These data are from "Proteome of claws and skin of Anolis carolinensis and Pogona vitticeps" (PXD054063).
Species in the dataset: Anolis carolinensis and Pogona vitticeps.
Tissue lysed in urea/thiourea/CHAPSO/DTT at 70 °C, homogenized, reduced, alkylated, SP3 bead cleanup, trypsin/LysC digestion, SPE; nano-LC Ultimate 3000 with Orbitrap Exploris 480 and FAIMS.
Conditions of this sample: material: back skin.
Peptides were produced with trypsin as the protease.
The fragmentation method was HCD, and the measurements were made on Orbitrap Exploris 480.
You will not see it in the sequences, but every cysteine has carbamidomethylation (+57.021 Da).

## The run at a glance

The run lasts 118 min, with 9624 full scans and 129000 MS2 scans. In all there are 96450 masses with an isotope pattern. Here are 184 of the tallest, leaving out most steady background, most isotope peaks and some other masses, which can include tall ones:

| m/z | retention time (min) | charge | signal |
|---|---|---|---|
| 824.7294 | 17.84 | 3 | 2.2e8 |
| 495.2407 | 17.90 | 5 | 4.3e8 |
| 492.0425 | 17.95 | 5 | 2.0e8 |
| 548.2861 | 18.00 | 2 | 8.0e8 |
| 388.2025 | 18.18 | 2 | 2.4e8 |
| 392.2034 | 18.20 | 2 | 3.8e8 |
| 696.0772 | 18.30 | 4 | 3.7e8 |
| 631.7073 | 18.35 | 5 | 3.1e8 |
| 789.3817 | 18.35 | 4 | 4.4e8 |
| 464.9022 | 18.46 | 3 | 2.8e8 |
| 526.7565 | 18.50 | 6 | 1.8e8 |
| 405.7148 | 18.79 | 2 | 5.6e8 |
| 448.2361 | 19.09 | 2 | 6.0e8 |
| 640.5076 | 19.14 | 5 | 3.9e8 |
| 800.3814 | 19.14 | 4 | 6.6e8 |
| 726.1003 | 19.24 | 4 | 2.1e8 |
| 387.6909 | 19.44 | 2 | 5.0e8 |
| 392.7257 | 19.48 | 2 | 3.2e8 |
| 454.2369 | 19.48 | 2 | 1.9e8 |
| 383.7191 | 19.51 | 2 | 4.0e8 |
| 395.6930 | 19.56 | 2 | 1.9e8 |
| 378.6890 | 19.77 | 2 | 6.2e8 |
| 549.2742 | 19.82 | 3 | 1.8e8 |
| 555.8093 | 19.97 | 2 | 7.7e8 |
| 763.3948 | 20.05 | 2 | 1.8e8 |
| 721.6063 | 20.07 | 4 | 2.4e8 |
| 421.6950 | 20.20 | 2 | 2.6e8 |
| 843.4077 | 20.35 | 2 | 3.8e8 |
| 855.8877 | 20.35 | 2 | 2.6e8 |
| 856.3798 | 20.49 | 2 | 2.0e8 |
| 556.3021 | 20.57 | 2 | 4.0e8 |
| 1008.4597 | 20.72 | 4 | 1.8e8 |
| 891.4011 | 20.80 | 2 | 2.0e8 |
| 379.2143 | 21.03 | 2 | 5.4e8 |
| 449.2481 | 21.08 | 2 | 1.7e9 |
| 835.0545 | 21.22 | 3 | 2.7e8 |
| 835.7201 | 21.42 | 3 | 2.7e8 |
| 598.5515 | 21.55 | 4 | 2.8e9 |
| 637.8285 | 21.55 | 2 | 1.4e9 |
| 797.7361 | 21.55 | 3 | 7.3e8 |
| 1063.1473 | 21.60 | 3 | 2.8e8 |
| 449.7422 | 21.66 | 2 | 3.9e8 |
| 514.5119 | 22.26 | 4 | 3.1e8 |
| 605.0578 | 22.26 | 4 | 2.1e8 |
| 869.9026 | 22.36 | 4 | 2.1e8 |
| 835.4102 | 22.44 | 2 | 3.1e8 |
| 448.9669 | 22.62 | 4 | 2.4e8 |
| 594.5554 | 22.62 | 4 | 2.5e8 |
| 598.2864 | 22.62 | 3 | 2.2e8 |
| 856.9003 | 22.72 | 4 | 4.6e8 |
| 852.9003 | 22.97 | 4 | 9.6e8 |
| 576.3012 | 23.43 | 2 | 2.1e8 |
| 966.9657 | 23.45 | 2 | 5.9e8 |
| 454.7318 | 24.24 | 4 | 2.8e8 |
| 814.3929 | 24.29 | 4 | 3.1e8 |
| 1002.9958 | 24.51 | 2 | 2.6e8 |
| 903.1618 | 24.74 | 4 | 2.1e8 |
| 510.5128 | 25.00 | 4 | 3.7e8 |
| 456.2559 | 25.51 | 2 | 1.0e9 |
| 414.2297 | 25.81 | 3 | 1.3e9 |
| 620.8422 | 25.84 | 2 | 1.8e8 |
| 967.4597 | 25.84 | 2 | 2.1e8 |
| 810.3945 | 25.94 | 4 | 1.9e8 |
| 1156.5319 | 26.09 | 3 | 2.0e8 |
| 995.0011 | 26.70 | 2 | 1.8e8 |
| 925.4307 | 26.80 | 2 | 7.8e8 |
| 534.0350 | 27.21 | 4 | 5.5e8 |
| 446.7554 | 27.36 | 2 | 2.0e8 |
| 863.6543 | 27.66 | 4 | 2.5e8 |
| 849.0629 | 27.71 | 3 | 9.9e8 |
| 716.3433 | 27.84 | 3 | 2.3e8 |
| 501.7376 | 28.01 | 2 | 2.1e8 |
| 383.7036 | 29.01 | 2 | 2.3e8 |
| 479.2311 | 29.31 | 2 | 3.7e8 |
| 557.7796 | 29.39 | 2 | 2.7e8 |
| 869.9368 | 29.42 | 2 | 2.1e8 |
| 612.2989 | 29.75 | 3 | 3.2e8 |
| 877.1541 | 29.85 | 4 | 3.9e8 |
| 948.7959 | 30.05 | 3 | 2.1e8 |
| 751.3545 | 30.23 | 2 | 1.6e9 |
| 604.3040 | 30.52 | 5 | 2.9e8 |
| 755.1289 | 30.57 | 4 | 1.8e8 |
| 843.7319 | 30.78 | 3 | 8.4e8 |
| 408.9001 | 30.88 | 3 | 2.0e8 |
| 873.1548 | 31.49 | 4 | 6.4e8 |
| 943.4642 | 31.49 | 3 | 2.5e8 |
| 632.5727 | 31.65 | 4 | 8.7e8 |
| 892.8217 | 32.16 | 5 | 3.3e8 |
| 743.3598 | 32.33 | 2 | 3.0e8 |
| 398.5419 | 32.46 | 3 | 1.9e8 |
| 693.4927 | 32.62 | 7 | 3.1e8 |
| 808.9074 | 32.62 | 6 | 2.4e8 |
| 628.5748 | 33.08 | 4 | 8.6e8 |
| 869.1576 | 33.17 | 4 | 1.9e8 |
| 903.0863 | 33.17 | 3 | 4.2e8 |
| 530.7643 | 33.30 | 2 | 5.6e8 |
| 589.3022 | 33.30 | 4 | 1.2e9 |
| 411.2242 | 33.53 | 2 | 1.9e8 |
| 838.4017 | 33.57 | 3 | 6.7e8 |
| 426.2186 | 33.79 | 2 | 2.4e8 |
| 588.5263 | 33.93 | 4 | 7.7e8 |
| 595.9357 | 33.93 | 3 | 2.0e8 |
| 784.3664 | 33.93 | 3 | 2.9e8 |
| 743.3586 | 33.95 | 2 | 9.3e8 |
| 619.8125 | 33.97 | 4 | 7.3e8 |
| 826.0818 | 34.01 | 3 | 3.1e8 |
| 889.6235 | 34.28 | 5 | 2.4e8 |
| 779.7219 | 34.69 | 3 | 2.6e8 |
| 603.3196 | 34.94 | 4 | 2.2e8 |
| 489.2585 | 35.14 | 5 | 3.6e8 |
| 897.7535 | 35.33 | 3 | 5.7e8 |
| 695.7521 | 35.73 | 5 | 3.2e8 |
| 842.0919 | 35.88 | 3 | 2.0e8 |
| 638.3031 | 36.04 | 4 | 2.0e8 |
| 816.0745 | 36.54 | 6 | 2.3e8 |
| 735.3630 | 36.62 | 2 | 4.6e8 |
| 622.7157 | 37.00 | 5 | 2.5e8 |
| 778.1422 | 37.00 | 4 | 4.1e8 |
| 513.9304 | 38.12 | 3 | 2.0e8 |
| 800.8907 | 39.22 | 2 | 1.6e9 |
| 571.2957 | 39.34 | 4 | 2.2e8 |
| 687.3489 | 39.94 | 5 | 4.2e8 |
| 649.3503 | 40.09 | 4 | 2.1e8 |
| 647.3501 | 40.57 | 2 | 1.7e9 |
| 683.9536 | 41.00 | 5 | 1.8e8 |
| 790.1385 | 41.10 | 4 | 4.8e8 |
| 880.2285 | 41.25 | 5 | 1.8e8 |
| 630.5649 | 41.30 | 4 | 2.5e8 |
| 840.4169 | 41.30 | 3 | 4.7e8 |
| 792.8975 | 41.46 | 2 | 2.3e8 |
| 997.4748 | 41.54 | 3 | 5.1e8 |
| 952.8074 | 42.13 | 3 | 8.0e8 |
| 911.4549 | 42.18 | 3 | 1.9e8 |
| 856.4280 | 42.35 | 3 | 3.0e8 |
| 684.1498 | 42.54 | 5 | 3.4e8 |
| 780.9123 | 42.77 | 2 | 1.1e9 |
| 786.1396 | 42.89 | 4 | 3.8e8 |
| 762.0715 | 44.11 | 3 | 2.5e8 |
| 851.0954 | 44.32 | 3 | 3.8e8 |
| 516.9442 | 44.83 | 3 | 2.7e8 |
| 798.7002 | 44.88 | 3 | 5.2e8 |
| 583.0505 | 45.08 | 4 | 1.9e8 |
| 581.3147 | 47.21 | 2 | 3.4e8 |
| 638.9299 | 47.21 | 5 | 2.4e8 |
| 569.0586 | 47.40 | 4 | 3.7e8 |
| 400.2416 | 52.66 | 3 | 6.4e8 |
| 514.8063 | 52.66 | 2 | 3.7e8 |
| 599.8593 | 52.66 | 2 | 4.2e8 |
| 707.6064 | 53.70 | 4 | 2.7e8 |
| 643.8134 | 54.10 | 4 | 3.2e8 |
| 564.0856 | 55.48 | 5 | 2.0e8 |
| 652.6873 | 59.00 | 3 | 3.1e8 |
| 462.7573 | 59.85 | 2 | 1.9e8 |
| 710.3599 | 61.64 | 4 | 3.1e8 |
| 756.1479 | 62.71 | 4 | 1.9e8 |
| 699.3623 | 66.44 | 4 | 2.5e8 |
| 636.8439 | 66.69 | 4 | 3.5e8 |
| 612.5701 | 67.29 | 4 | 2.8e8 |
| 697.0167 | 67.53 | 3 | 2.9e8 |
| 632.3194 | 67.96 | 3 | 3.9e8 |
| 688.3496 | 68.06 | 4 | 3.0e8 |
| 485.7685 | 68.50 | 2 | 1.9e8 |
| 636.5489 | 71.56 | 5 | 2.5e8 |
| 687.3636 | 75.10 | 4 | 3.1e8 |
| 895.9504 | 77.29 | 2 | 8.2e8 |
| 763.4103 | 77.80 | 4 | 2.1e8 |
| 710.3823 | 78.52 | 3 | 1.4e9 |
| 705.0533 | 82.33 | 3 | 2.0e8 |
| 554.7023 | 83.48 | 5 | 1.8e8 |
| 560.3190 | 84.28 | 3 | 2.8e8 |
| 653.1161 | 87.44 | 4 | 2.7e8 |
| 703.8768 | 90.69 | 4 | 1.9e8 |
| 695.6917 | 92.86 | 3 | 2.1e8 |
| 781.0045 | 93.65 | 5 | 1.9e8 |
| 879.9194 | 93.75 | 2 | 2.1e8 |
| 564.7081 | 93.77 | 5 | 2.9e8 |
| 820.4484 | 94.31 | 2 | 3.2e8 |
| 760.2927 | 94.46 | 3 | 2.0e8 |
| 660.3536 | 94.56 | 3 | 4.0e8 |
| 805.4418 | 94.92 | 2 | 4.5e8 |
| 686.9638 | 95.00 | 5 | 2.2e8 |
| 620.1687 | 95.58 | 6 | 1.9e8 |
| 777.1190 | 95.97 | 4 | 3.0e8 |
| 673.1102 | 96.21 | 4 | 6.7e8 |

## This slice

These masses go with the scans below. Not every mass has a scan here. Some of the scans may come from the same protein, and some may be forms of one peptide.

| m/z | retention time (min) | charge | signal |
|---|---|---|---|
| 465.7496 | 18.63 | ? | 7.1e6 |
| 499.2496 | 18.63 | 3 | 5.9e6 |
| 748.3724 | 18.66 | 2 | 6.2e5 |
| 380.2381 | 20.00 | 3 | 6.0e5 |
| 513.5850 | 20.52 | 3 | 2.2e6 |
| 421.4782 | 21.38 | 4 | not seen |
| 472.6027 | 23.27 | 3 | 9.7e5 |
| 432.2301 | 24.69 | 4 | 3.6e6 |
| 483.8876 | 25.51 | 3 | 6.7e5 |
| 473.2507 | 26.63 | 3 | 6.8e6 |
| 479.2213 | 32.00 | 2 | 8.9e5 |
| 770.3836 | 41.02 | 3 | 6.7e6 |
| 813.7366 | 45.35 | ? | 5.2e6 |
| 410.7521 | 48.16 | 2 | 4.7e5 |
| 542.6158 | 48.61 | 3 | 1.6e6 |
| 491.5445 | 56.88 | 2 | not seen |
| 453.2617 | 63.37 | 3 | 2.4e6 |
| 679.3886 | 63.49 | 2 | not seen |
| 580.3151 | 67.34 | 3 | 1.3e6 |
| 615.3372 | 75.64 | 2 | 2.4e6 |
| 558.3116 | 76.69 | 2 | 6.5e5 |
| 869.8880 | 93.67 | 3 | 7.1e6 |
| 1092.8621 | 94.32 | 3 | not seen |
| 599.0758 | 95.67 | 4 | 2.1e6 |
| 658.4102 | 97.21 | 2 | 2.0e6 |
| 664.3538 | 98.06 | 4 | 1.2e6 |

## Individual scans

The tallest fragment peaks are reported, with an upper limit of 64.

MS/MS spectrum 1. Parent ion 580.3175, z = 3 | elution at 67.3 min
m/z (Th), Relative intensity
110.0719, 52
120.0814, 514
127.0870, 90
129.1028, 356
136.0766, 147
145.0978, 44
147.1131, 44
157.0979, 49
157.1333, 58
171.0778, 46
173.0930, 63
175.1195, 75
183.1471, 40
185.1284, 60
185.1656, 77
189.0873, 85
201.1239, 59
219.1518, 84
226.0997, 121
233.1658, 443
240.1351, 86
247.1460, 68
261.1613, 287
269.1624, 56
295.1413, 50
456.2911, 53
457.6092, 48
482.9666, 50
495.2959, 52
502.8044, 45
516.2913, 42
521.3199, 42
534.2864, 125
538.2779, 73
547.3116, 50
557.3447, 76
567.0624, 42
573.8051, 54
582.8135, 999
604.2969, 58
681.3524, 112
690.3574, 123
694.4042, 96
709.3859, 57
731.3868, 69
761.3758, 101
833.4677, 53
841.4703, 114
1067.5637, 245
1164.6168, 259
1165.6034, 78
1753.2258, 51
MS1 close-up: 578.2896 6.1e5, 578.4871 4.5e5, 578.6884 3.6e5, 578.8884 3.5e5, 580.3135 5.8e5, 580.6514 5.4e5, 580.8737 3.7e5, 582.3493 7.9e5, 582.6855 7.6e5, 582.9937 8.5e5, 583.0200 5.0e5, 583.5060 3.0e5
Putative peptide: LFVGGTPPEFHTAPIR (confidence 99%)
Ion assignments:
- 110.0719: Imm-H
- 120.0814: Imm-F
- 129.1028: internal VG-CO
- 145.0978: internal TA-CO
- 157.0979: internal VG
- 173.0930: internal TA
- 175.1195: y1
- 219.1518: internal FV-CO
- 233.1658: a2
- 247.1460: internal FV
- 261.1613: b2
- 456.2911: y4
- 534.2864: y9^2+
- 557.3447: y5
- 573.8051: y10-H2O^2+
- 582.8135: y10^2+
- 681.3524: y13-H2O^2+
- 690.3574: y13^2+
- 694.4042: y6
- 731.3868: y14-NH3^2+
- 841.4703: y7
- 1067.5637: y9
- 1164.6168: y10

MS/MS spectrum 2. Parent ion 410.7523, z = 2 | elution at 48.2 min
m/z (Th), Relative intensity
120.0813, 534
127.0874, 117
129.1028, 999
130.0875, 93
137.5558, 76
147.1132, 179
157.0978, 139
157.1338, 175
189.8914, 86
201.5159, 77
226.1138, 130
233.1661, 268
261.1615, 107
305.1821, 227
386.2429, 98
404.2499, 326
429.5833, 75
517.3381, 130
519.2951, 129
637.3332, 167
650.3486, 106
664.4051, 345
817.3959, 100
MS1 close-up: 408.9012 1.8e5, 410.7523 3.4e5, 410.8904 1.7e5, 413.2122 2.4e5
Putative peptide: GVFIVSAK (confidence 99%)
Ion assignments:
- 120.0813: Imm-F
- 129.1028: a2
- 130.0875: y1-NH3
- 147.1132: y1
- 157.0978: b2
- 233.1661: internal FI-CO
- 261.1615: internal FI
- 305.1821: y3
- 386.2429: y4-H2O
- 404.2499: y4
- 517.3381: y5
- 664.4051: y6

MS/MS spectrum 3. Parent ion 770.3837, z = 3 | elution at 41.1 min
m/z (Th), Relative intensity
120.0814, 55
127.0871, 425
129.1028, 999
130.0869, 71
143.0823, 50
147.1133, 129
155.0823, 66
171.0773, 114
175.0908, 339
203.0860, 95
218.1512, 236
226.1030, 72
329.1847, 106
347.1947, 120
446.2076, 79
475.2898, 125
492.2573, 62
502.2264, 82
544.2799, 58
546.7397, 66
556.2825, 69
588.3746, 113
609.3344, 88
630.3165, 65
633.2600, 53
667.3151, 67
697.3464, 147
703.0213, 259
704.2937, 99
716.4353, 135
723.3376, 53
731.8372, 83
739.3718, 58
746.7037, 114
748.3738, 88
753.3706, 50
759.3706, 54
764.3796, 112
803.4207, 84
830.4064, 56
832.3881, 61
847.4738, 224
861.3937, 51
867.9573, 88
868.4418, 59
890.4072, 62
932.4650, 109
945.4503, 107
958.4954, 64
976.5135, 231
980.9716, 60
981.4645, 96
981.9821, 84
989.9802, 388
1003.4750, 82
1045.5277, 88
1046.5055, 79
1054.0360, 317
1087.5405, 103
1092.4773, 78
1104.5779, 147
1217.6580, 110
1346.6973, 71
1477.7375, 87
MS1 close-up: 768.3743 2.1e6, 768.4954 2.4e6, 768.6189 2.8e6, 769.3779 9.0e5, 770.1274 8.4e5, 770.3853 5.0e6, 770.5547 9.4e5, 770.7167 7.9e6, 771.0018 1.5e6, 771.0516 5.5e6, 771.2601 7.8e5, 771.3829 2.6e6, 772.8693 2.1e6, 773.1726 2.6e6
Putative peptide: M[Oxidation]EGIGAEIQM[Oxidation]SNKELVLESAK (confidence 50%)
Ion assignments:
- 129.1028: y1-H2O
- 130.0869: y1-NH3
- 147.1133: y1
- 218.1512: y2
- 609.3344: y11^2+
- 704.2937: b7
- 764.3796: precursor-H2O^3+
- 803.4207: y14^2+
- 832.3881: b15^2+
- 867.9573: y15^2+
- 945.4503: b9
- 1046.5055: b19^2+
- 1092.4773: b10
- 1217.6580: y11
- 1346.6973: y12-H2O

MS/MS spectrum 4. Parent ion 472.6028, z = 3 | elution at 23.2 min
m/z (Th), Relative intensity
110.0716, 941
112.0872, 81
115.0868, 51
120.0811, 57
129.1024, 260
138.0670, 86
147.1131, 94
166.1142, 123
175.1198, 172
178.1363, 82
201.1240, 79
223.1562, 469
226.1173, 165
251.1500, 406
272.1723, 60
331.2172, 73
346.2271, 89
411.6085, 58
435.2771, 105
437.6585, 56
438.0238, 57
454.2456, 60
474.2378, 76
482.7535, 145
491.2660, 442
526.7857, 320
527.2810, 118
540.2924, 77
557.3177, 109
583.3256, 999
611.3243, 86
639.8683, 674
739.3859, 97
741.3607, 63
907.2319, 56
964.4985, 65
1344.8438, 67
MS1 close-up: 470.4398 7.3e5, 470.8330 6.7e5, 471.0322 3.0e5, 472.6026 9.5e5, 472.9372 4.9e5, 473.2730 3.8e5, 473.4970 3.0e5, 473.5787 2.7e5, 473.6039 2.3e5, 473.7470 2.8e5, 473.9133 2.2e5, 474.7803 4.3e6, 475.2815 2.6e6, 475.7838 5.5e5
Putative peptide: HLLAPQQAPERR (confidence 99%)
Ion assignments:
- 110.0716: Imm-H
- 112.0872: Imm-R-NH3
- 166.1142: y2^2+
- 175.1198: y1
- 223.1562: a2
- 226.1173: internal PQ
- 251.1500: b2
- 331.2172: y2
- 346.2271: b3-H2O
- 435.2771: b4
- 454.2456: internal APER
- 482.7535: y8-NH3^2+
- 491.2660: y8^2+
- 526.7857: y9^2+
- 540.2924: y4-NH3
- 557.3177: y4
- 583.3256: y10^2+
- 611.3243: y5-NH3
- 639.8683: y11^2+
- 739.3859: y6-NH3
- 964.4985: y8-NH3

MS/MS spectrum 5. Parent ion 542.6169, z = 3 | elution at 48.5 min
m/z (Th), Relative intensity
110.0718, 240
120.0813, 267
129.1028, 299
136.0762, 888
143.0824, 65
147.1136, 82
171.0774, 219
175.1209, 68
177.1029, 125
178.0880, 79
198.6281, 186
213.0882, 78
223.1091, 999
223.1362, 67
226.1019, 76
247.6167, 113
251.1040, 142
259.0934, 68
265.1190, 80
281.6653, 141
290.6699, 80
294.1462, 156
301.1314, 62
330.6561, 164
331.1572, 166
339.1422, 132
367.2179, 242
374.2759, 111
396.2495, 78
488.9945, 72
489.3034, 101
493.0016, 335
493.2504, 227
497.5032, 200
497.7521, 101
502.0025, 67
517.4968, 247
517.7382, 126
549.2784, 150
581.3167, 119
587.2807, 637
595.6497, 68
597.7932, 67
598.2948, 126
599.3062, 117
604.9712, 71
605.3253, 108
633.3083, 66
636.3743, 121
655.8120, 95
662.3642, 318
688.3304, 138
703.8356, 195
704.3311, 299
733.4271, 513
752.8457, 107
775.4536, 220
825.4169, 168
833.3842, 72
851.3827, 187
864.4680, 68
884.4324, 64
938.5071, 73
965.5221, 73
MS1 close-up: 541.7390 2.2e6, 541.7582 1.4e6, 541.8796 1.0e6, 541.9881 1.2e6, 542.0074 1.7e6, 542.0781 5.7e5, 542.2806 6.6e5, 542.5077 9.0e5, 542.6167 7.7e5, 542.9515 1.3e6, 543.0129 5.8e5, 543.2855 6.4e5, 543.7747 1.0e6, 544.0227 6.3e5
Putative peptide: NSHPLIIYTPEREG (confidence 90%)
Ion assignments:
- 110.0718: Imm-H
- 136.0762: Imm-Y
- 294.1462: y5^2+
- 339.1422: b3
- 549.2784: b5
- 587.2807: y5
- 662.3642: b6
- 688.3304: y6
- 775.4536: b7
- 833.3842: y7-H2O
- 851.3827: y7
- 938.5071: b8

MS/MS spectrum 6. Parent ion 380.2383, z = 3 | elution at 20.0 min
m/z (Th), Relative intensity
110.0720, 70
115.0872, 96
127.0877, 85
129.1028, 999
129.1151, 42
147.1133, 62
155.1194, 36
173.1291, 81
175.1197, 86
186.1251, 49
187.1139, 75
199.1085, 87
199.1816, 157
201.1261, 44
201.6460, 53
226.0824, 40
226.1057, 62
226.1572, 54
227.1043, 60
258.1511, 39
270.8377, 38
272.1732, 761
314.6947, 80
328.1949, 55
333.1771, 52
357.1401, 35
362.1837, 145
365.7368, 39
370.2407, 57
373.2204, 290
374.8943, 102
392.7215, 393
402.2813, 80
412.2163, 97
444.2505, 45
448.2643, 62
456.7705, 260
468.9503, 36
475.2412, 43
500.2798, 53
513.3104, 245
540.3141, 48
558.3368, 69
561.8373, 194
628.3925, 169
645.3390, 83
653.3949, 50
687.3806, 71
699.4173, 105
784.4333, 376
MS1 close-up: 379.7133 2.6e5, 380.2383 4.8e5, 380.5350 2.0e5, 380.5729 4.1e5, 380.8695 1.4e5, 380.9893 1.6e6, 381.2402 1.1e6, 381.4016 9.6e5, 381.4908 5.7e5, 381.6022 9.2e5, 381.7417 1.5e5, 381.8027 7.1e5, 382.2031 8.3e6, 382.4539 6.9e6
Putative peptide: LLKPEGKPTR (confidence 99%)
Ion assignments:
- 129.1151: Imm-R
- 175.1197: y1
- 187.1139: y3^2+
- 199.1816: a2
- 373.2204: y3
- 392.7215: y7^2+
- 456.7705: y8^2+
- 513.3104: y9^2+
- 558.3368: y5
- 687.3806: y6
- 784.4333: y7

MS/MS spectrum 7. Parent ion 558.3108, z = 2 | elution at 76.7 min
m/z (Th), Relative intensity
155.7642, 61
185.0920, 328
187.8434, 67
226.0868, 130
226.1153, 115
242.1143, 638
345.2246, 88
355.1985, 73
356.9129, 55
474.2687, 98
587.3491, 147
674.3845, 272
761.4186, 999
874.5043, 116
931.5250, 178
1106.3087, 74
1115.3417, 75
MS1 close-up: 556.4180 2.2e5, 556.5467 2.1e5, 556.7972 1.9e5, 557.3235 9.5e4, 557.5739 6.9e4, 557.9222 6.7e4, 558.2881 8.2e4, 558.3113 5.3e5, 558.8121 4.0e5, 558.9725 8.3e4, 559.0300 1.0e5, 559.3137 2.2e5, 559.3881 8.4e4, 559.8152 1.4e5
Putative peptide: [Acetyl]-AAGLSSLEAVR (confidence 99%)
Ion assignments:
- 185.0920: b2
- 242.1143: b3
- 345.2246: y3
- 355.1985: b4
- 474.2687: y4
- 587.3491: y5
- 674.3845: y6
- 761.4186: y7
- 874.5043: y8
- 931.5250: y9

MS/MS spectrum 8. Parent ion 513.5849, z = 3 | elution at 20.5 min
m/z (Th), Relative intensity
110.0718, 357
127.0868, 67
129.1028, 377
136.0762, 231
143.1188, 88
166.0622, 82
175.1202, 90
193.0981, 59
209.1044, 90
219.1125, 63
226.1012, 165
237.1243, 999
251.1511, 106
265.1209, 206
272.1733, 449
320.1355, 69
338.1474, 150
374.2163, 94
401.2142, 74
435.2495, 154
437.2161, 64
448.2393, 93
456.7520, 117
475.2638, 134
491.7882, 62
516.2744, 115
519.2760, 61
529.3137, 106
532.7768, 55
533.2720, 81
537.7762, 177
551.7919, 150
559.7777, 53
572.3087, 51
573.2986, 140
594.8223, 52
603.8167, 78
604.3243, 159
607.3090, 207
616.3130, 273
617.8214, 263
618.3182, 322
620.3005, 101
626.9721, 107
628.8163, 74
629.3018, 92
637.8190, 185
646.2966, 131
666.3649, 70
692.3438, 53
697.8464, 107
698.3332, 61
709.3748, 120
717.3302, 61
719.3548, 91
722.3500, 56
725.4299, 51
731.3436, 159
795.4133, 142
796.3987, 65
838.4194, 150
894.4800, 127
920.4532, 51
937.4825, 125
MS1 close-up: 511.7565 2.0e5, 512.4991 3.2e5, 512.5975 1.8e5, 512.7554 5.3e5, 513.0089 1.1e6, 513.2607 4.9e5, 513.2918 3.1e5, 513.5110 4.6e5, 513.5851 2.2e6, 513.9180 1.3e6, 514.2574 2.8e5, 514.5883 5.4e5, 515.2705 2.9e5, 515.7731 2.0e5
Putative peptide: TYEAHVEHK[Carbamyl]EPR (confidence 75%)
Ion assignments:
- 110.0718: Imm-H
- 136.0762: Imm-Y
- 175.1202: y1
- 209.1044: internal AH
- 237.1243: a2
- 265.1209: b2
- 272.1733: y2
- 320.1355: internal EAH-H2O
- 338.1474: internal EAH
- 401.2142: y3
- 437.2161: internal EAHV
- 537.7762: y8^2+
- 572.3087: y4
- 573.2986: y9^2+
- 628.8163: y10-H2O^2+
- 629.3018: y10-NH3^2+
- 637.8190: y10^2+
- 692.3438: y5-NH3
- 709.3748: y5
- 719.3548: y11^2+
- 838.4194: y6
- 920.4532: y7-NH3
- 937.4825: y7

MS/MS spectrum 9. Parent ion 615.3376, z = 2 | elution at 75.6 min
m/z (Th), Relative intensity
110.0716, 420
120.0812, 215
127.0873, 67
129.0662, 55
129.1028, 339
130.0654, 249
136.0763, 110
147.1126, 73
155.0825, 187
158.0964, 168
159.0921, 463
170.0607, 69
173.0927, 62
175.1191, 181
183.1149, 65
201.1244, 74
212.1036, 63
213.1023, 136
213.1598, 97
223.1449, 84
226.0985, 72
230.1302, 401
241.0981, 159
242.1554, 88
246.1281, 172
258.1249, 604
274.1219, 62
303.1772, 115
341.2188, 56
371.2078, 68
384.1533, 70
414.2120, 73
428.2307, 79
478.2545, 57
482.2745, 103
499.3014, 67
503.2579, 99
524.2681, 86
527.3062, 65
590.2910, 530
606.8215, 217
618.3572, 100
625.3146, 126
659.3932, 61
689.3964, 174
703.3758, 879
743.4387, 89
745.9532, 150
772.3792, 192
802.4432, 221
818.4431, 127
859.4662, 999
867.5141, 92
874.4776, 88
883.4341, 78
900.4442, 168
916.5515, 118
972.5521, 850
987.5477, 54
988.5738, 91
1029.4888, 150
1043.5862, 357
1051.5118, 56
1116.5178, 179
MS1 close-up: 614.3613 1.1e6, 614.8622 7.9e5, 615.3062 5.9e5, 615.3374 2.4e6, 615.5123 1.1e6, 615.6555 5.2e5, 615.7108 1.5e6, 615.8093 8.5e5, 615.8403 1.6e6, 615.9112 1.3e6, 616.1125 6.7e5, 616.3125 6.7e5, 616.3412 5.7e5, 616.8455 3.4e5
Putative peptide: WALGVISAEAGR (confidence 99%)
Ion assignments:
- 129.0662: internal AG
- 159.0921: Imm-W
- 175.1191: y1
- 183.1149: internal IS-H2O
- 201.1244: internal IS
- 213.1598: internal VI
- 230.1302: a2
- 258.1249: b2
- 303.1772: y3
- 341.2188: internal ALGV
- 371.2078: b3
- 414.2120: y4-H2O
- 428.2307: b4
- 503.2579: y5
- 590.2910: y6
- 606.8215: precursor-NH3^2+
- 703.3758: y7
- 802.4432: y8
- 859.4662: y9
- 972.5521: y10
- 1043.5862: y11

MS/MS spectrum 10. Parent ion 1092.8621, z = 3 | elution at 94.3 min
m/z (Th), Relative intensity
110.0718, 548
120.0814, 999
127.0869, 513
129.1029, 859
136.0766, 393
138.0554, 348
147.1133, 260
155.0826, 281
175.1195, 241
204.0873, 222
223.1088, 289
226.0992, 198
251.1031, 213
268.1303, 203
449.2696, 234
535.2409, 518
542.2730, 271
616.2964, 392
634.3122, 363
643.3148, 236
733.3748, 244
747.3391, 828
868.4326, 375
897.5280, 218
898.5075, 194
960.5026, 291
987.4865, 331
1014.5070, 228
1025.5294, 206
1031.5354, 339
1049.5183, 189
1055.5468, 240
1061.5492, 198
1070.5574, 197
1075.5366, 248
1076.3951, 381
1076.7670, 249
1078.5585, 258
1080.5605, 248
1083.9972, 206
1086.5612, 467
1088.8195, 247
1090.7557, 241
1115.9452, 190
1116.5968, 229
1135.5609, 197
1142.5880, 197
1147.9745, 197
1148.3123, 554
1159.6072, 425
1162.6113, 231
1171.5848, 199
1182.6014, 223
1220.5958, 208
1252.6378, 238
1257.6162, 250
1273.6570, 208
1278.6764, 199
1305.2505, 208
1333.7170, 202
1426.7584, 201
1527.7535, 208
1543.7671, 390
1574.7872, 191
Putative peptide: MYHALMPGLENLTFDPDTAQANLVVSEDGK (confidence 90%)
Ion assignments:
- 110.0718: Imm-H
- 120.0814: Imm-F
- 129.1029: y1-H2O
- 136.0766: Imm-Y
- 147.1133: y1
- 535.2409: y5
- 616.2964: b5
- 634.3122: y6
- 733.3748: y7
- 747.3391: b6
- 960.5026: y9
- 1014.5070: b9
- 1031.5354: y10
- 1142.5880: y11-NH3
- 1159.6072: y11
- 1543.7671: y15

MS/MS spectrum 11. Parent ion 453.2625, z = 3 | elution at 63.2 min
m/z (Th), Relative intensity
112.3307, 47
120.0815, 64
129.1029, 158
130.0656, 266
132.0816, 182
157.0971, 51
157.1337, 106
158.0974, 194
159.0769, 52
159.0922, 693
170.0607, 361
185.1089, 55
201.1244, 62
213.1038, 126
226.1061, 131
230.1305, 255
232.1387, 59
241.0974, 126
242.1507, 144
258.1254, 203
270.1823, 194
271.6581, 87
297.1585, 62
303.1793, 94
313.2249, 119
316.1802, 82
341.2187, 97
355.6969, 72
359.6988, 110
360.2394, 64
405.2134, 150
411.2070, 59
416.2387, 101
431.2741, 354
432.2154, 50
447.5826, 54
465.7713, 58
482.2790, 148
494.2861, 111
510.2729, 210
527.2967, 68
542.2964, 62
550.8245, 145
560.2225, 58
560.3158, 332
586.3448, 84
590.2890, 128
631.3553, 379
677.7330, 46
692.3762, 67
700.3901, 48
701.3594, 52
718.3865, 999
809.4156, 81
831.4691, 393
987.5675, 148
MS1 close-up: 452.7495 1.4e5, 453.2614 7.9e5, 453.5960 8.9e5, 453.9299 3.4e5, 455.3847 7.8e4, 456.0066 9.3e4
Against scan 9, the neutral mass is about 128.11 Da heavier. Shared peaks include scan 9's b2. Moved by the same mass: scan 9's y3 to 431.2741 (y4 here), y5 to 631.3553 (y6 here), y6 to 718.3865 (y7 here), y7 to 831.4691 (y8 here), y9 to 987.5675 (y10 here).
Putative peptide: WALGVISAEAGRK (confidence 99%)
Ion assignments:
- 129.1029: y1-H2O
- 157.0971: internal GV
- 159.0769: internal SA
- 159.0922: Imm-W
- 201.1244: internal IS
- 230.1305: a2
- 242.1507: internal ALG
- 258.1254: b2
- 270.1823: internal LGV
- 271.6581: y5-H2O^2+
- 316.1802: y6^2+
- 341.2187: internal ALGV
- 359.6988: y7^2+
- 360.2394: y3
- 416.2387: y8^2+
- 431.2741: y4
- 447.5826: precursor-NH3^3+
- 465.7713: y9^2+
- 494.2861: y10^2+
- 527.2967: b5
- 542.2964: y5-H2O
- 550.8245: y11^2+
- 560.3158: y5
- 586.3448: y12^2+
- 631.3553: y6
- 701.3594: y7-NH3
- 718.3865: y7
- 831.4691: y8
- 987.5675: y10

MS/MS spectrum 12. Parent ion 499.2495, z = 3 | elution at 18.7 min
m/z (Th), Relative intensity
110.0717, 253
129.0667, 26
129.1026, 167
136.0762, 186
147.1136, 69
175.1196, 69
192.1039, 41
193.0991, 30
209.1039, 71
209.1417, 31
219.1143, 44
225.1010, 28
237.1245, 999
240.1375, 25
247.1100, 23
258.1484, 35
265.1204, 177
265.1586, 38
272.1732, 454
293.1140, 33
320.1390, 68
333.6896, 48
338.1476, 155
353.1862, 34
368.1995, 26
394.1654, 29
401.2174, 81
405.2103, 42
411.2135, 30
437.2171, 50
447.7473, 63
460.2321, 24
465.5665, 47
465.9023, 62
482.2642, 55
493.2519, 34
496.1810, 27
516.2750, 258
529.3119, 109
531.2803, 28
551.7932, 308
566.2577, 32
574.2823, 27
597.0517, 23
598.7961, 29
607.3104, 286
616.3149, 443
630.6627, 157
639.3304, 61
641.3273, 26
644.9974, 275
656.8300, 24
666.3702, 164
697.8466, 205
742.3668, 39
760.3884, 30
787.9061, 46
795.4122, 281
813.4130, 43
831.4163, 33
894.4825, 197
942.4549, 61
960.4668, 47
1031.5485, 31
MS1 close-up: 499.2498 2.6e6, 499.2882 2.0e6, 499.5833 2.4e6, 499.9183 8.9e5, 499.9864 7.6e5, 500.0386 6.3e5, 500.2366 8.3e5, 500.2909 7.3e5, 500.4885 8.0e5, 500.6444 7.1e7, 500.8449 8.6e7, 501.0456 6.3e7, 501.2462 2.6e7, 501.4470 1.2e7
Putative peptide: TYEAHVEHKEPR (confidence 99%)
Ion assignments:
- 110.0717: Imm-H
- 136.0762: Imm-Y
- 175.1196: y1
- 192.1039: y3-H2O^2+
- 209.1039: internal AH
- 237.1245: a2
- 240.1375: internal KE-H2O
- 247.1100: b2-H2O
- 258.1484: internal KE
- 265.1204: b2
- 265.1586: y4^2+
- 272.1732: y2
- 293.1140: internal YE
- 320.1390: internal EAH-H2O
- 333.6896: y5^2+
- 338.1476: internal EAH
- 368.1995: y9^3+
- 394.1654: b3
- 401.2174: y3
- 411.2135: y10^3+
- 437.2171: internal EAHV
- 447.7473: y7^2+
- 465.5665: y11^3+
- 465.9023: y11^3+ iso1
- 493.2519: precursor-H2O^3+
- 516.2750: y8^2+
- 529.3119: y4
- 551.7932: y9^2+
- 607.3104: y10-H2O^2+
- 616.3149: y10^2+
- 666.3702: y5
- 697.8466: y11^2+
- 795.4122: y6
- 894.4825: y7
- 1031.5485: y8

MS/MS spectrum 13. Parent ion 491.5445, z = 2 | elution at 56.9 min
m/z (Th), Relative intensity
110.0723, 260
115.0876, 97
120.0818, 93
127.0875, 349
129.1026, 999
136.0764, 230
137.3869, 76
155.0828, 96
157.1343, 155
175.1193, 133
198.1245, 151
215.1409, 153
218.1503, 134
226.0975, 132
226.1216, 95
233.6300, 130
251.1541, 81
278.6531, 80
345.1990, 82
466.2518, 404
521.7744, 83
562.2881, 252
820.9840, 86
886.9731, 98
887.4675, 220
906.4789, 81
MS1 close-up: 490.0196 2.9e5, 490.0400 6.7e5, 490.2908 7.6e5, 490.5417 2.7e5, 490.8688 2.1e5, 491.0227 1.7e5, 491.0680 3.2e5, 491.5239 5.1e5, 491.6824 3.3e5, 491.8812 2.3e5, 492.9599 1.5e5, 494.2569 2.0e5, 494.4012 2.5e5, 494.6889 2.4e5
Putative peptide: unassigned

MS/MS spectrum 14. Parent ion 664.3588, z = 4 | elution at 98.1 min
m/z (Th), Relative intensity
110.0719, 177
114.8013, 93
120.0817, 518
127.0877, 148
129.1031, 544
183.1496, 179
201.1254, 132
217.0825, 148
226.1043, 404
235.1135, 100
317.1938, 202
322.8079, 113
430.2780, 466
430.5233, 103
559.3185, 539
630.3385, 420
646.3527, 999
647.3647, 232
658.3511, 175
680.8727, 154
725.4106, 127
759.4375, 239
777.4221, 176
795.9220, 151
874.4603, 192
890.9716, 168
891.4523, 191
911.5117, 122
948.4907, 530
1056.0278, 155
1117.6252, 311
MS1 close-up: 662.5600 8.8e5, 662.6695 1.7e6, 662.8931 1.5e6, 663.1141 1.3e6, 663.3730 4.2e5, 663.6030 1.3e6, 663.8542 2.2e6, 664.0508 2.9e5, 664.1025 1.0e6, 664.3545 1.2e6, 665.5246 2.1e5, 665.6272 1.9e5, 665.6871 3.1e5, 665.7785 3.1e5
Putative peptide: RTPFGAFGGLLKDFTATDLSEIAAR (confidence 90%)
Ion assignments:
- 120.0817: Imm-F
- 201.1254: internal LS
- 217.0825: internal TD
- 317.1938: y3
- 430.2780: y4
- 559.3185: y5
- 630.3385: b6
- 646.3527: y6
- 680.8727: b13^2+
- 759.4375: y7
- 795.9220: b15-H2O^2+
- 874.4603: y8
- 890.9716: b17^2+
- 891.4523: b9
- 948.4907: b18^2+
- 1117.6252: b11

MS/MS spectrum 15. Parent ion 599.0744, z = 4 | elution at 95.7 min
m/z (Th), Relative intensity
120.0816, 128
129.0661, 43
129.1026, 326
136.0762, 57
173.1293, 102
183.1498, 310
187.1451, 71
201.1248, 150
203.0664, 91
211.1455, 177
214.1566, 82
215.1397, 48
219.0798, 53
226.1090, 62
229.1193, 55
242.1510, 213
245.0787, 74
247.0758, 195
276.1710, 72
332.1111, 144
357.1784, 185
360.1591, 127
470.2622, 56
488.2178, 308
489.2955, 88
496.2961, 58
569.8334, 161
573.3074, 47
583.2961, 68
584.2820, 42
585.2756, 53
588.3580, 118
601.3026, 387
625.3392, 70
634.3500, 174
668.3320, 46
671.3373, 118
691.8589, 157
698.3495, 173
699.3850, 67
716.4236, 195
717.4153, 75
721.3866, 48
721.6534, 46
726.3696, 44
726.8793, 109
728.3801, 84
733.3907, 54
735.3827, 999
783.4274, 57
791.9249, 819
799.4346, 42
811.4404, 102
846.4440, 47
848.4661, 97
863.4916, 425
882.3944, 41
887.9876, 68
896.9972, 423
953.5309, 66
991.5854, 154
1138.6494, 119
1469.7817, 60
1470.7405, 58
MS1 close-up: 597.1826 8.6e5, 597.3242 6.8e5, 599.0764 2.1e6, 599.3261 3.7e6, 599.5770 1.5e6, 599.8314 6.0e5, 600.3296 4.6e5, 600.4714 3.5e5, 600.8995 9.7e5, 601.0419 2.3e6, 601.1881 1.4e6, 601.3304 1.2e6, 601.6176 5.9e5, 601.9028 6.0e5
Putative peptide: MDIQLPIISDEFKFQVWRK (confidence 99%)
Ion assignments:
- 120.0816: Imm-F
- 129.1026: y1-H2O
- 173.1293: internal IS-CO
- 183.1498: internal LP-CO
- 201.1248: internal IS
- 203.0664: internal SD
- 211.1455: internal LP
- 214.1566: internal IQ-CO
- 219.0798: a2
- 229.1193: internal DI
- 242.1510: internal IQ
- 245.0787: internal DE
- 247.0758: b2
- 276.1710: internal FK
- 332.1111: internal SDE
- 357.1784: internal DIQ
- 360.1591: b3
- 470.2622: internal DIQL
- 488.2178: b4
- 489.2955: y3
- 496.2961: y7^2+
- 569.8334: y8^2+
- 573.3074: a5
- 583.2961: b5-H2O
- 584.2820: b5-NH3
- 588.3580: y4
- 601.3026: b5
- 625.3392: y9-H2O^2+
- 634.3500: y9^2+
- 691.8589: y10^2+
- 698.3495: b6
- 699.3850: y5-NH3
- 716.4236: y5
- 726.3696: y11-H2O^2+
- 726.8793: y11-NH3^2+
- 735.3827: y11^2+
- 791.9249: y12^2+
- 811.4404: b7
- 848.4661: y13^2+
- 863.4916: y6
- 887.9876: y14-H2O^2+
- 896.9972: y14^2+
- 953.5309: y15^2+
- 991.5854: y7
- 1138.6494: y8

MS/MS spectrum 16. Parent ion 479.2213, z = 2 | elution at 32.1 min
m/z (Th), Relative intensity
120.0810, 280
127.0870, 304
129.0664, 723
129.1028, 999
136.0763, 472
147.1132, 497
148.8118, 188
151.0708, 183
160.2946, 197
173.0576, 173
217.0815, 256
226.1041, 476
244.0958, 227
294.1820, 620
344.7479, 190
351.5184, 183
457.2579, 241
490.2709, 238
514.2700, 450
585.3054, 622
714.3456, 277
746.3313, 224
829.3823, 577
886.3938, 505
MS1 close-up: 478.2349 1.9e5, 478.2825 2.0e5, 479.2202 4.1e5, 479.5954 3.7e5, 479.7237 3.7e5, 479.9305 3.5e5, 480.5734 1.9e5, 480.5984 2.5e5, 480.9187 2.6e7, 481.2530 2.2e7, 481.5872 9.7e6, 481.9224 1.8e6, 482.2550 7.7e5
Putative peptide: AGDEAGYFK (confidence 99%)
Ion assignments:
- 120.0810: Imm-F
- 129.0664: b2
- 129.1028: y1-H2O
- 136.0763: Imm-Y
- 147.1132: y1
- 173.0576: internal GD
- 244.0958: b3
- 294.1820: y2
- 514.2700: y4
- 585.3054: y5
- 714.3456: y6
- 829.3823: y7
- 886.3938: y8

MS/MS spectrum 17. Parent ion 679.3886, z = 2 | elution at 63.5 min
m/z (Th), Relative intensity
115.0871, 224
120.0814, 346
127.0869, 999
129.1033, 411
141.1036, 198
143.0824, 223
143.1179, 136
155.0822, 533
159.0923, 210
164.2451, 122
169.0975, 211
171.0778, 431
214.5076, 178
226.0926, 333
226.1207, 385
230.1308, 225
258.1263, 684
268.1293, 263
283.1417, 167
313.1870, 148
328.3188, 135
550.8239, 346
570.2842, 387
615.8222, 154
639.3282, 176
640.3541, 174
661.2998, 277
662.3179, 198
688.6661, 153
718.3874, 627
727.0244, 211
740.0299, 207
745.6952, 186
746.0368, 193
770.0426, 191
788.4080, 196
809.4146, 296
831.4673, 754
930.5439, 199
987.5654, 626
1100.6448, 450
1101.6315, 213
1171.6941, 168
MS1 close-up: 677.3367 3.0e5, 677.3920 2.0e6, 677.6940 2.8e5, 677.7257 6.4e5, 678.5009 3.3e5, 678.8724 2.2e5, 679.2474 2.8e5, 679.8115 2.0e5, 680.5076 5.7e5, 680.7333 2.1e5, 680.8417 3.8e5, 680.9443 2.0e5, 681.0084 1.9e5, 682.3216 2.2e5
Same neutral mass as scan 11, in a different charge state and at about the same time. The peaks in common include scan 11's b2, y7, y8, y10 and y11^2+.
Putative peptide: WALGVISAEAGRK (confidence 99%)
Ion assignments:
- 129.1033: y1-H2O
- 159.0923: Imm-W
- 230.1308: a2
- 258.1263: b2
- 550.8239: y11^2+
- 718.3874: y7
- 831.4673: y8
- 930.5439: y9
- 987.5654: y10
- 1100.6448: y11
- 1171.6941: y12

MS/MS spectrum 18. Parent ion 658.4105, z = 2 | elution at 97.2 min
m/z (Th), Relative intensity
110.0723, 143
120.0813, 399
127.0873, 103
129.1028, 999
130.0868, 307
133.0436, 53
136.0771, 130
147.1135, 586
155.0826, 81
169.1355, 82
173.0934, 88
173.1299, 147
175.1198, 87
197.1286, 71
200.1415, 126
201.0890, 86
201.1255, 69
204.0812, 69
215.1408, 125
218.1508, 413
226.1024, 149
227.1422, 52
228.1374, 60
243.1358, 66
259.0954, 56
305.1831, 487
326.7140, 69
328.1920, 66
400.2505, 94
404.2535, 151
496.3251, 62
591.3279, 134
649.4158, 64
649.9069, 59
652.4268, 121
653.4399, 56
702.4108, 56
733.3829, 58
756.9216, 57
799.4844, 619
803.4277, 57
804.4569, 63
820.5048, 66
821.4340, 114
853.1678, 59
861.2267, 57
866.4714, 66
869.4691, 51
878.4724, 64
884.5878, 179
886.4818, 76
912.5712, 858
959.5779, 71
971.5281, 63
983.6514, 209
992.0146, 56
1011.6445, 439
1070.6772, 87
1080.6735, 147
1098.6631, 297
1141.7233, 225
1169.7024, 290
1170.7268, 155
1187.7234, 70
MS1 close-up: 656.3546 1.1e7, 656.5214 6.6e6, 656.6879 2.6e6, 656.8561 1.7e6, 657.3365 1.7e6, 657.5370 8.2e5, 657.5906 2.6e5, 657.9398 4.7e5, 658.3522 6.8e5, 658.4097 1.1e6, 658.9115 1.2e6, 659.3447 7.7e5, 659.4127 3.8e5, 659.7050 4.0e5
Against scan 2, the neutral mass is about 495.32 Da heavier. The peaks in common include scan 2's y1, y3 and y4. Moved by the same mass: scan 2's b2 to 652.4268 (b6 here).
Putative peptide: [Acetyl]-ALLRGVFIVSAK (confidence 99%)
Ion assignments:
- 120.0813: Imm-F
- 129.1028: y1-H2O
- 130.0868: y1-NH3
- 147.1135: y1
- 200.1415: y2-H2O
- 201.1255: y2-NH3
- 218.1508: y2
- 227.1422: b2
- 305.1831: y3
- 326.7140: b6^2+
- 400.2505: b7^2+
- 404.2535: y4
- 496.3251: b4
- 649.4158: precursor-H2O^2+
- 649.9069: precursor-NH3^2+
- 652.4268: b6
- 799.4844: b7
- 820.5048: y8
- 912.5712: b8
- 959.5779: y9-NH3
- 983.6514: a9
- 1011.6445: b9
- 1070.6772: a10
- 1080.6735: b10-H2O
- 1098.6631: b10
- 1169.7024: b11

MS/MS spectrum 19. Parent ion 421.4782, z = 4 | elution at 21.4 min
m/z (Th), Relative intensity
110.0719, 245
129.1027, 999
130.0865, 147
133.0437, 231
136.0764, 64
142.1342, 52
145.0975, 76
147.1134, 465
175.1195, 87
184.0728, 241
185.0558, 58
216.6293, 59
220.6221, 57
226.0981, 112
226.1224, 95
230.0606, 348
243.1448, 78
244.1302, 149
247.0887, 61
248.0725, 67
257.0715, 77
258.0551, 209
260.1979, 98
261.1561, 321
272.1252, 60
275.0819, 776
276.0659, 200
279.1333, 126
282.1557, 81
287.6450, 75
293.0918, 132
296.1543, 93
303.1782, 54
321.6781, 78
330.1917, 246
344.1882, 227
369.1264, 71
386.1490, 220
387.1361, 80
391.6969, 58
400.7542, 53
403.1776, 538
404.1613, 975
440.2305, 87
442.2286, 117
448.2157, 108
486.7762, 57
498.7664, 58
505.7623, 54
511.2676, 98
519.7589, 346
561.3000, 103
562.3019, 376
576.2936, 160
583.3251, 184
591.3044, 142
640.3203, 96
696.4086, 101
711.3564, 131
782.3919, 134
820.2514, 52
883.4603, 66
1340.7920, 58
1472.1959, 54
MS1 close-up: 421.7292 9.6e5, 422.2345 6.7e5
Putative peptide: HKGHNIITAAEAHQR (confidence 99%)
Ion assignments:
- 110.0719: Imm-H
- 175.1195: y1
- 220.6221: y3^2+
- 279.1333: b5-NH3^2+
- 287.6450: b5^2+
- 303.1782: y2
- 344.1882: b6^2+
- 391.6969: y7^2+
- 440.2305: y3
- 442.2286: y8^2+
- 486.7762: b9^2+
- 498.7664: y9^2+
- 511.2676: y4
- 640.3203: y5
- 711.3564: y6
- 782.3919: y7

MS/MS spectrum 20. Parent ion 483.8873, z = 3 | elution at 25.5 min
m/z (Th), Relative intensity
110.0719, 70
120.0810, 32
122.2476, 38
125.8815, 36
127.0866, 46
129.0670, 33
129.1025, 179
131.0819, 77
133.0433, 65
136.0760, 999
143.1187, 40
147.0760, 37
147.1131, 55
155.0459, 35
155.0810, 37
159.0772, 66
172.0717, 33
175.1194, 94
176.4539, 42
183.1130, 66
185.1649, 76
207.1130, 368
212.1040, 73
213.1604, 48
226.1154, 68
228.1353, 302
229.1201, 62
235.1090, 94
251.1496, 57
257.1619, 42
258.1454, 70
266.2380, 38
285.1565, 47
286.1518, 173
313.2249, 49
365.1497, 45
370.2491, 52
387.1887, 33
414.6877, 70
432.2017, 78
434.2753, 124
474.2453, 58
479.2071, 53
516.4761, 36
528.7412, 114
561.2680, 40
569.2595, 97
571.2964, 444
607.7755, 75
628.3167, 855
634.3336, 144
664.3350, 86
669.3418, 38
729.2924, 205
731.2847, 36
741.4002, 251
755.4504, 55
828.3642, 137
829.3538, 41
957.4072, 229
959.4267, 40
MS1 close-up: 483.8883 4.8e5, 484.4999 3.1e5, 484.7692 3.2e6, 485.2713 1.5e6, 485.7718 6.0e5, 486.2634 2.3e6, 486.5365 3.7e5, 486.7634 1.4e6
Putative peptide: YASAVEVCHCPR with an M+1 precursor (confidence 99%)
Ion assignments:
- 110.0719: Imm-H
- 133.0433: Imm-C(cam)
- 136.0760: Imm-Y
- 175.1194: y1
- 207.1130: a2
- 235.1090: b2
- 258.1454: internal SAV
- 365.1497: y5^2+
- 387.1887: internal SAVE
- 414.6877: y6^2+
- 432.2017: y3
- 479.2071: y7^2+
- 528.7412: y8^2+
- 569.2595: y4
- 607.7755: y10^2+
- 729.2924: y5
- 828.3642: y6
- 957.4072: y7

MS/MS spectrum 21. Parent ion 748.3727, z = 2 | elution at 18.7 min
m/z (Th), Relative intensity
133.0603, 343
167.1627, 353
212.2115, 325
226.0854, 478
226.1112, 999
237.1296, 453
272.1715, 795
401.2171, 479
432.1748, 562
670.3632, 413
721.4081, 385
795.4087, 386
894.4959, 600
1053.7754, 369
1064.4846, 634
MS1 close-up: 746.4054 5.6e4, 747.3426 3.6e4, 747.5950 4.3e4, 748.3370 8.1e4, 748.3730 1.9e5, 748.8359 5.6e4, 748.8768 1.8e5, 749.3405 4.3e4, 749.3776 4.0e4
The same neutral mass as scan 12, in a different charge state and at about the same time. Recurring here: that scan's y2, y3, y6 and y7.
Putative peptide: TYEAHVEHKEPR (confidence 90%)
Ion assignments:
- 272.1715: y2
- 401.2171: y3
- 795.4087: y6
- 894.4959: y7

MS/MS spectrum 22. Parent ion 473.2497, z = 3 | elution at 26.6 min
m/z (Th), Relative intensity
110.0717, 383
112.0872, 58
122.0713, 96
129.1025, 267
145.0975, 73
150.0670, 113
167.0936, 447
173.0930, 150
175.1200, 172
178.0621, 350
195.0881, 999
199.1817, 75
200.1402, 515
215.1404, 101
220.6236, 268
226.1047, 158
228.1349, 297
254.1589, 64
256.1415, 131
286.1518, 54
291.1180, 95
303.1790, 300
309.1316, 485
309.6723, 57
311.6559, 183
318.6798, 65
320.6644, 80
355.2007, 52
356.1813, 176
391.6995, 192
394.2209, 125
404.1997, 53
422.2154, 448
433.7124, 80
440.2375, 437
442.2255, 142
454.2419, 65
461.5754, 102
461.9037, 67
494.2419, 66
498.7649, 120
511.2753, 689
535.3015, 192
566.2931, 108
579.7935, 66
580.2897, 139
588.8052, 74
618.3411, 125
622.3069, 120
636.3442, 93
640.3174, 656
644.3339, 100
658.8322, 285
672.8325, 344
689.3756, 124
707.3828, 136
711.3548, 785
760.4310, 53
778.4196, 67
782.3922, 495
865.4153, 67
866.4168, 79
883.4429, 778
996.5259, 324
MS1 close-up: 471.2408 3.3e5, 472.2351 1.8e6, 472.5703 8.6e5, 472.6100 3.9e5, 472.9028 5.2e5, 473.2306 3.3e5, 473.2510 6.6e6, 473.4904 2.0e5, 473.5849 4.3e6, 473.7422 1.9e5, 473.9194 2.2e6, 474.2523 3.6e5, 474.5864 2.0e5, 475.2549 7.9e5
Against scan 19, this peptide measures about 265.16 Da lighter. The peaks in common include that scan's y3^2+, y4, y5, y6, y7, y7^2+, y8^2+ and y9^2+.
Putative peptide: GHNIITAAEAHQR (confidence 99%)
Ion assignments:
- 110.0717: Imm-H
- 112.0872: Imm-R-NH3
- 145.0975: internal TA-CO
- 167.0936: a2
- 173.0930: internal TA
- 175.1200: y1
- 195.0881: b2
- 200.1402: internal NI-CO
- 215.1404: internal IT
- 220.6236: y3^2+
- 228.1349: internal NI
- 256.1415: y4^2+
- 286.1518: y2-NH3
- 291.1180: b3-H2O
- 303.1790: y2
- 309.1316: b3
- 309.6723: b6-H2O^2+
- 311.6559: y5-H2O^2+
- 318.6798: b6^2+
- 320.6644: y5^2+
- 356.1813: y6^2+
- 391.6995: y7^2+
- 394.2209: a4
- 404.1997: b4-H2O
- 422.2154: b4
- 433.7124: y8-NH3^2+
- 440.2375: y3
- 442.2255: y8^2+
- 454.2419: b9^2+
- 494.2419: y4-NH3
- 498.7649: y9^2+
- 511.2753: y4
- 535.3015: b5
- 618.3411: b6-H2O
- 622.3069: b12^2+
- 636.3442: b6
- 640.3174: y5
- 689.3756: b7-H2O
- 707.3828: b7
- 711.3548: y6
- 778.4196: b8
- 782.3922: y7
- 866.4168: y8-NH3
- 883.4429: y8
- 996.5259: y9

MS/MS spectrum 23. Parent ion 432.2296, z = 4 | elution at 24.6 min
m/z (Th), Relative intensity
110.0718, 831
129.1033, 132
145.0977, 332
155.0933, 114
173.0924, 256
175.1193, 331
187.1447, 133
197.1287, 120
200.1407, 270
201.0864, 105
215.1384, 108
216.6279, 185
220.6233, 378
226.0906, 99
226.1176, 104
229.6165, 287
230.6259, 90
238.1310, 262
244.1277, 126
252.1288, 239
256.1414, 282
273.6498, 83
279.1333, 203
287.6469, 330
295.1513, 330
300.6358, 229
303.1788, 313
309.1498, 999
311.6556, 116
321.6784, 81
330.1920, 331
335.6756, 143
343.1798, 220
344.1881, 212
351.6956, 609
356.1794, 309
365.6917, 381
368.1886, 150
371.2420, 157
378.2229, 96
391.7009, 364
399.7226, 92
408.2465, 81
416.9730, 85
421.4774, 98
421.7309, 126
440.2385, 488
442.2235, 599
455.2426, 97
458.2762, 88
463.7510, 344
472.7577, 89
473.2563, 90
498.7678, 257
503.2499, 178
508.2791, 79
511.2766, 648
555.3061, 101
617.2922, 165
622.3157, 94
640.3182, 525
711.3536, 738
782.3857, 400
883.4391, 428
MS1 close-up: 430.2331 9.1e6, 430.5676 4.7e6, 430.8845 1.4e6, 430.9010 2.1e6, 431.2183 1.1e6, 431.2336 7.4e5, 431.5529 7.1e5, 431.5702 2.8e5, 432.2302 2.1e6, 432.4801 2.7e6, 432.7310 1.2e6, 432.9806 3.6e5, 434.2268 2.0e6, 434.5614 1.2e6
Against scan 19, this peptide measures about 43.01 Da heavier. Recurring here: scan 19's y3^2+, y4, y5, y6, y7, y7^2+, y8^2+ and y9^2+. Moved by the same mass, divided by the ion's charge: that scan's b5^2+ to 309.1498, b6^2+ to 365.6917, b9^2+ to 508.2791.
Putative peptide: HK[Carbamyl]GHNIITAAEAHQR (confidence 65%) or [Carbamyl]-HKGHNIITAAEAHQR (confidence 25%)
The fragments leave the site open.
Ion assignments for the first candidate:
- 110.0718: Imm-H
- 145.0977: internal TA-CO
- 173.0924: internal TA
- 175.1193: y1
- 187.1447: internal IT-CO
- 197.1287: internal IT-H2O
- 201.0864: internal AE
- 215.1384: internal IT
- 220.6233: y3^2+
- 244.1277: b6^3+
- 252.1288: b4^2+
- 256.1414: y4^2+
- 295.1513: y8^3+
- 300.6358: b5-NH3^2+
- 303.1788: y2
- 309.1498: b5^2+
- 311.6556: y5-H2O^2+
- 356.1794: y6^2+
- 365.6917: b6^2+
- 391.7009: y7^2+
- 440.2385: y3
- 442.2235: y8^2+
- 463.7510: b8-H2O^2+
- 472.7577: b8^2+
- 473.2563: y13^3+
- 498.7678: y9^2+
- 503.2499: b4
- 508.2791: b9^2+
- 511.2766: y4
- 555.3061: y10^2+
- 617.2922: b5
- 622.3157: y5-H2O
- 640.3182: y5
- 711.3536: y6
- 782.3857: y7
- 883.4391: y8

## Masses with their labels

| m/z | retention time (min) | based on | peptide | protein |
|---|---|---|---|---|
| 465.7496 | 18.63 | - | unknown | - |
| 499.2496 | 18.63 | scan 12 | TYEAHVEHKEPR | TRIM72 |
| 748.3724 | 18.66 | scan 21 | TYEAHVEHKEPR | TRIM72 |
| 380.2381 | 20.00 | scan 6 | LLKPEGKPTR | TRIM72 |
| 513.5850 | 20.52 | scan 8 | TYEAHVEHK[Carbamyl]EPR (uncertain) | TRIM72, if the peptide is right |
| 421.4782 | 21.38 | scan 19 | HKGHNIITAAEAHQR | TRIM72 |
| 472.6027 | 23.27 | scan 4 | HLLAPQQAPERR | LAMA2 |
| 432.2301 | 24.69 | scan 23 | HK[Carbamyl]GHNIITAAEAHQR (site uncertain) | TRIM72 |
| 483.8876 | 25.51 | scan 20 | YASAVEVCHCPR with an M+1 precursor | LAMA2 |
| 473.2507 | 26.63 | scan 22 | GHNIITAAEAHQR | TRIM72 |
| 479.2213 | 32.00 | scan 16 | AGDEAGYFK | ACAA2 |
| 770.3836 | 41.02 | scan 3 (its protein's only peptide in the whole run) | M[Oxidation]EGIGAEIQM[Oxidation]SNKELVLESAK (uncertain) | LAMB3, if the peptide is right (rests on one peptide) |
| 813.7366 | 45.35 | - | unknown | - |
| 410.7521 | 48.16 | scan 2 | GVFIVSAK | ACAA2 |
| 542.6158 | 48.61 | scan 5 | NSHPLIIYTPEREG | TRIM72 |
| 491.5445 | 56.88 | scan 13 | unknown | - |
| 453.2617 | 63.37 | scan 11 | WALGVISAEAGRK | TRIM72 |
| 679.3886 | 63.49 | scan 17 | WALGVISAEAGRK | TRIM72 |
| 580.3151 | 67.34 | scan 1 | LFVGGTPPEFHTAPIR | LAMA2 |
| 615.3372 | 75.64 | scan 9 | WALGVISAEAGR | TRIM72 |
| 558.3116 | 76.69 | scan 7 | [Acetyl]-AAGLSSLEAVR | TPM1 |
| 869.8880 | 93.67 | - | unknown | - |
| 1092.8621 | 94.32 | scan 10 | MYHALMPGLENLTFDPDTAQANLVVSEDGK | TRIM72 |
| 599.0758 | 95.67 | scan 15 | MDIQLPIISDEFKFQVWRK | TRIM72 |
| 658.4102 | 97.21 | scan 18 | [Acetyl]-ALLRGVFIVSAK | ACAA2 |
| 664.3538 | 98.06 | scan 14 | RTPFGAFGGLLKDFTATDLSEIAAR | ACAA2 |

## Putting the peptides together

- Scans 1, 4 and 20: 3 peptides of Laminin subunit alpha-2 (LAMA2, A0ABM5G5N6). These scans cover residues 755-766, 1613-1624 and 2647-2662 of its 3132 residues.
- Scans 2, 14, 16 and 18: 4 peptides of 3-ketoacyl-CoA thiolase, mitochondrial (ACAA2, A0A6J0VCB2). These scans cover residues 2-38 and 192-200 of its 397 residues.
- Scans 5, 6, 9, 10, 11, 12, 15, 17, 19, 21, 22 and 23: 9 peptides of Tripartite motif-containing protein 72 (TRIM72, A0A6J0UQD9). These scans cover residues 117-131, 264-312, 360-372, 393-414 and 465-478 of its 478 residues. Scan 8 may belong here too.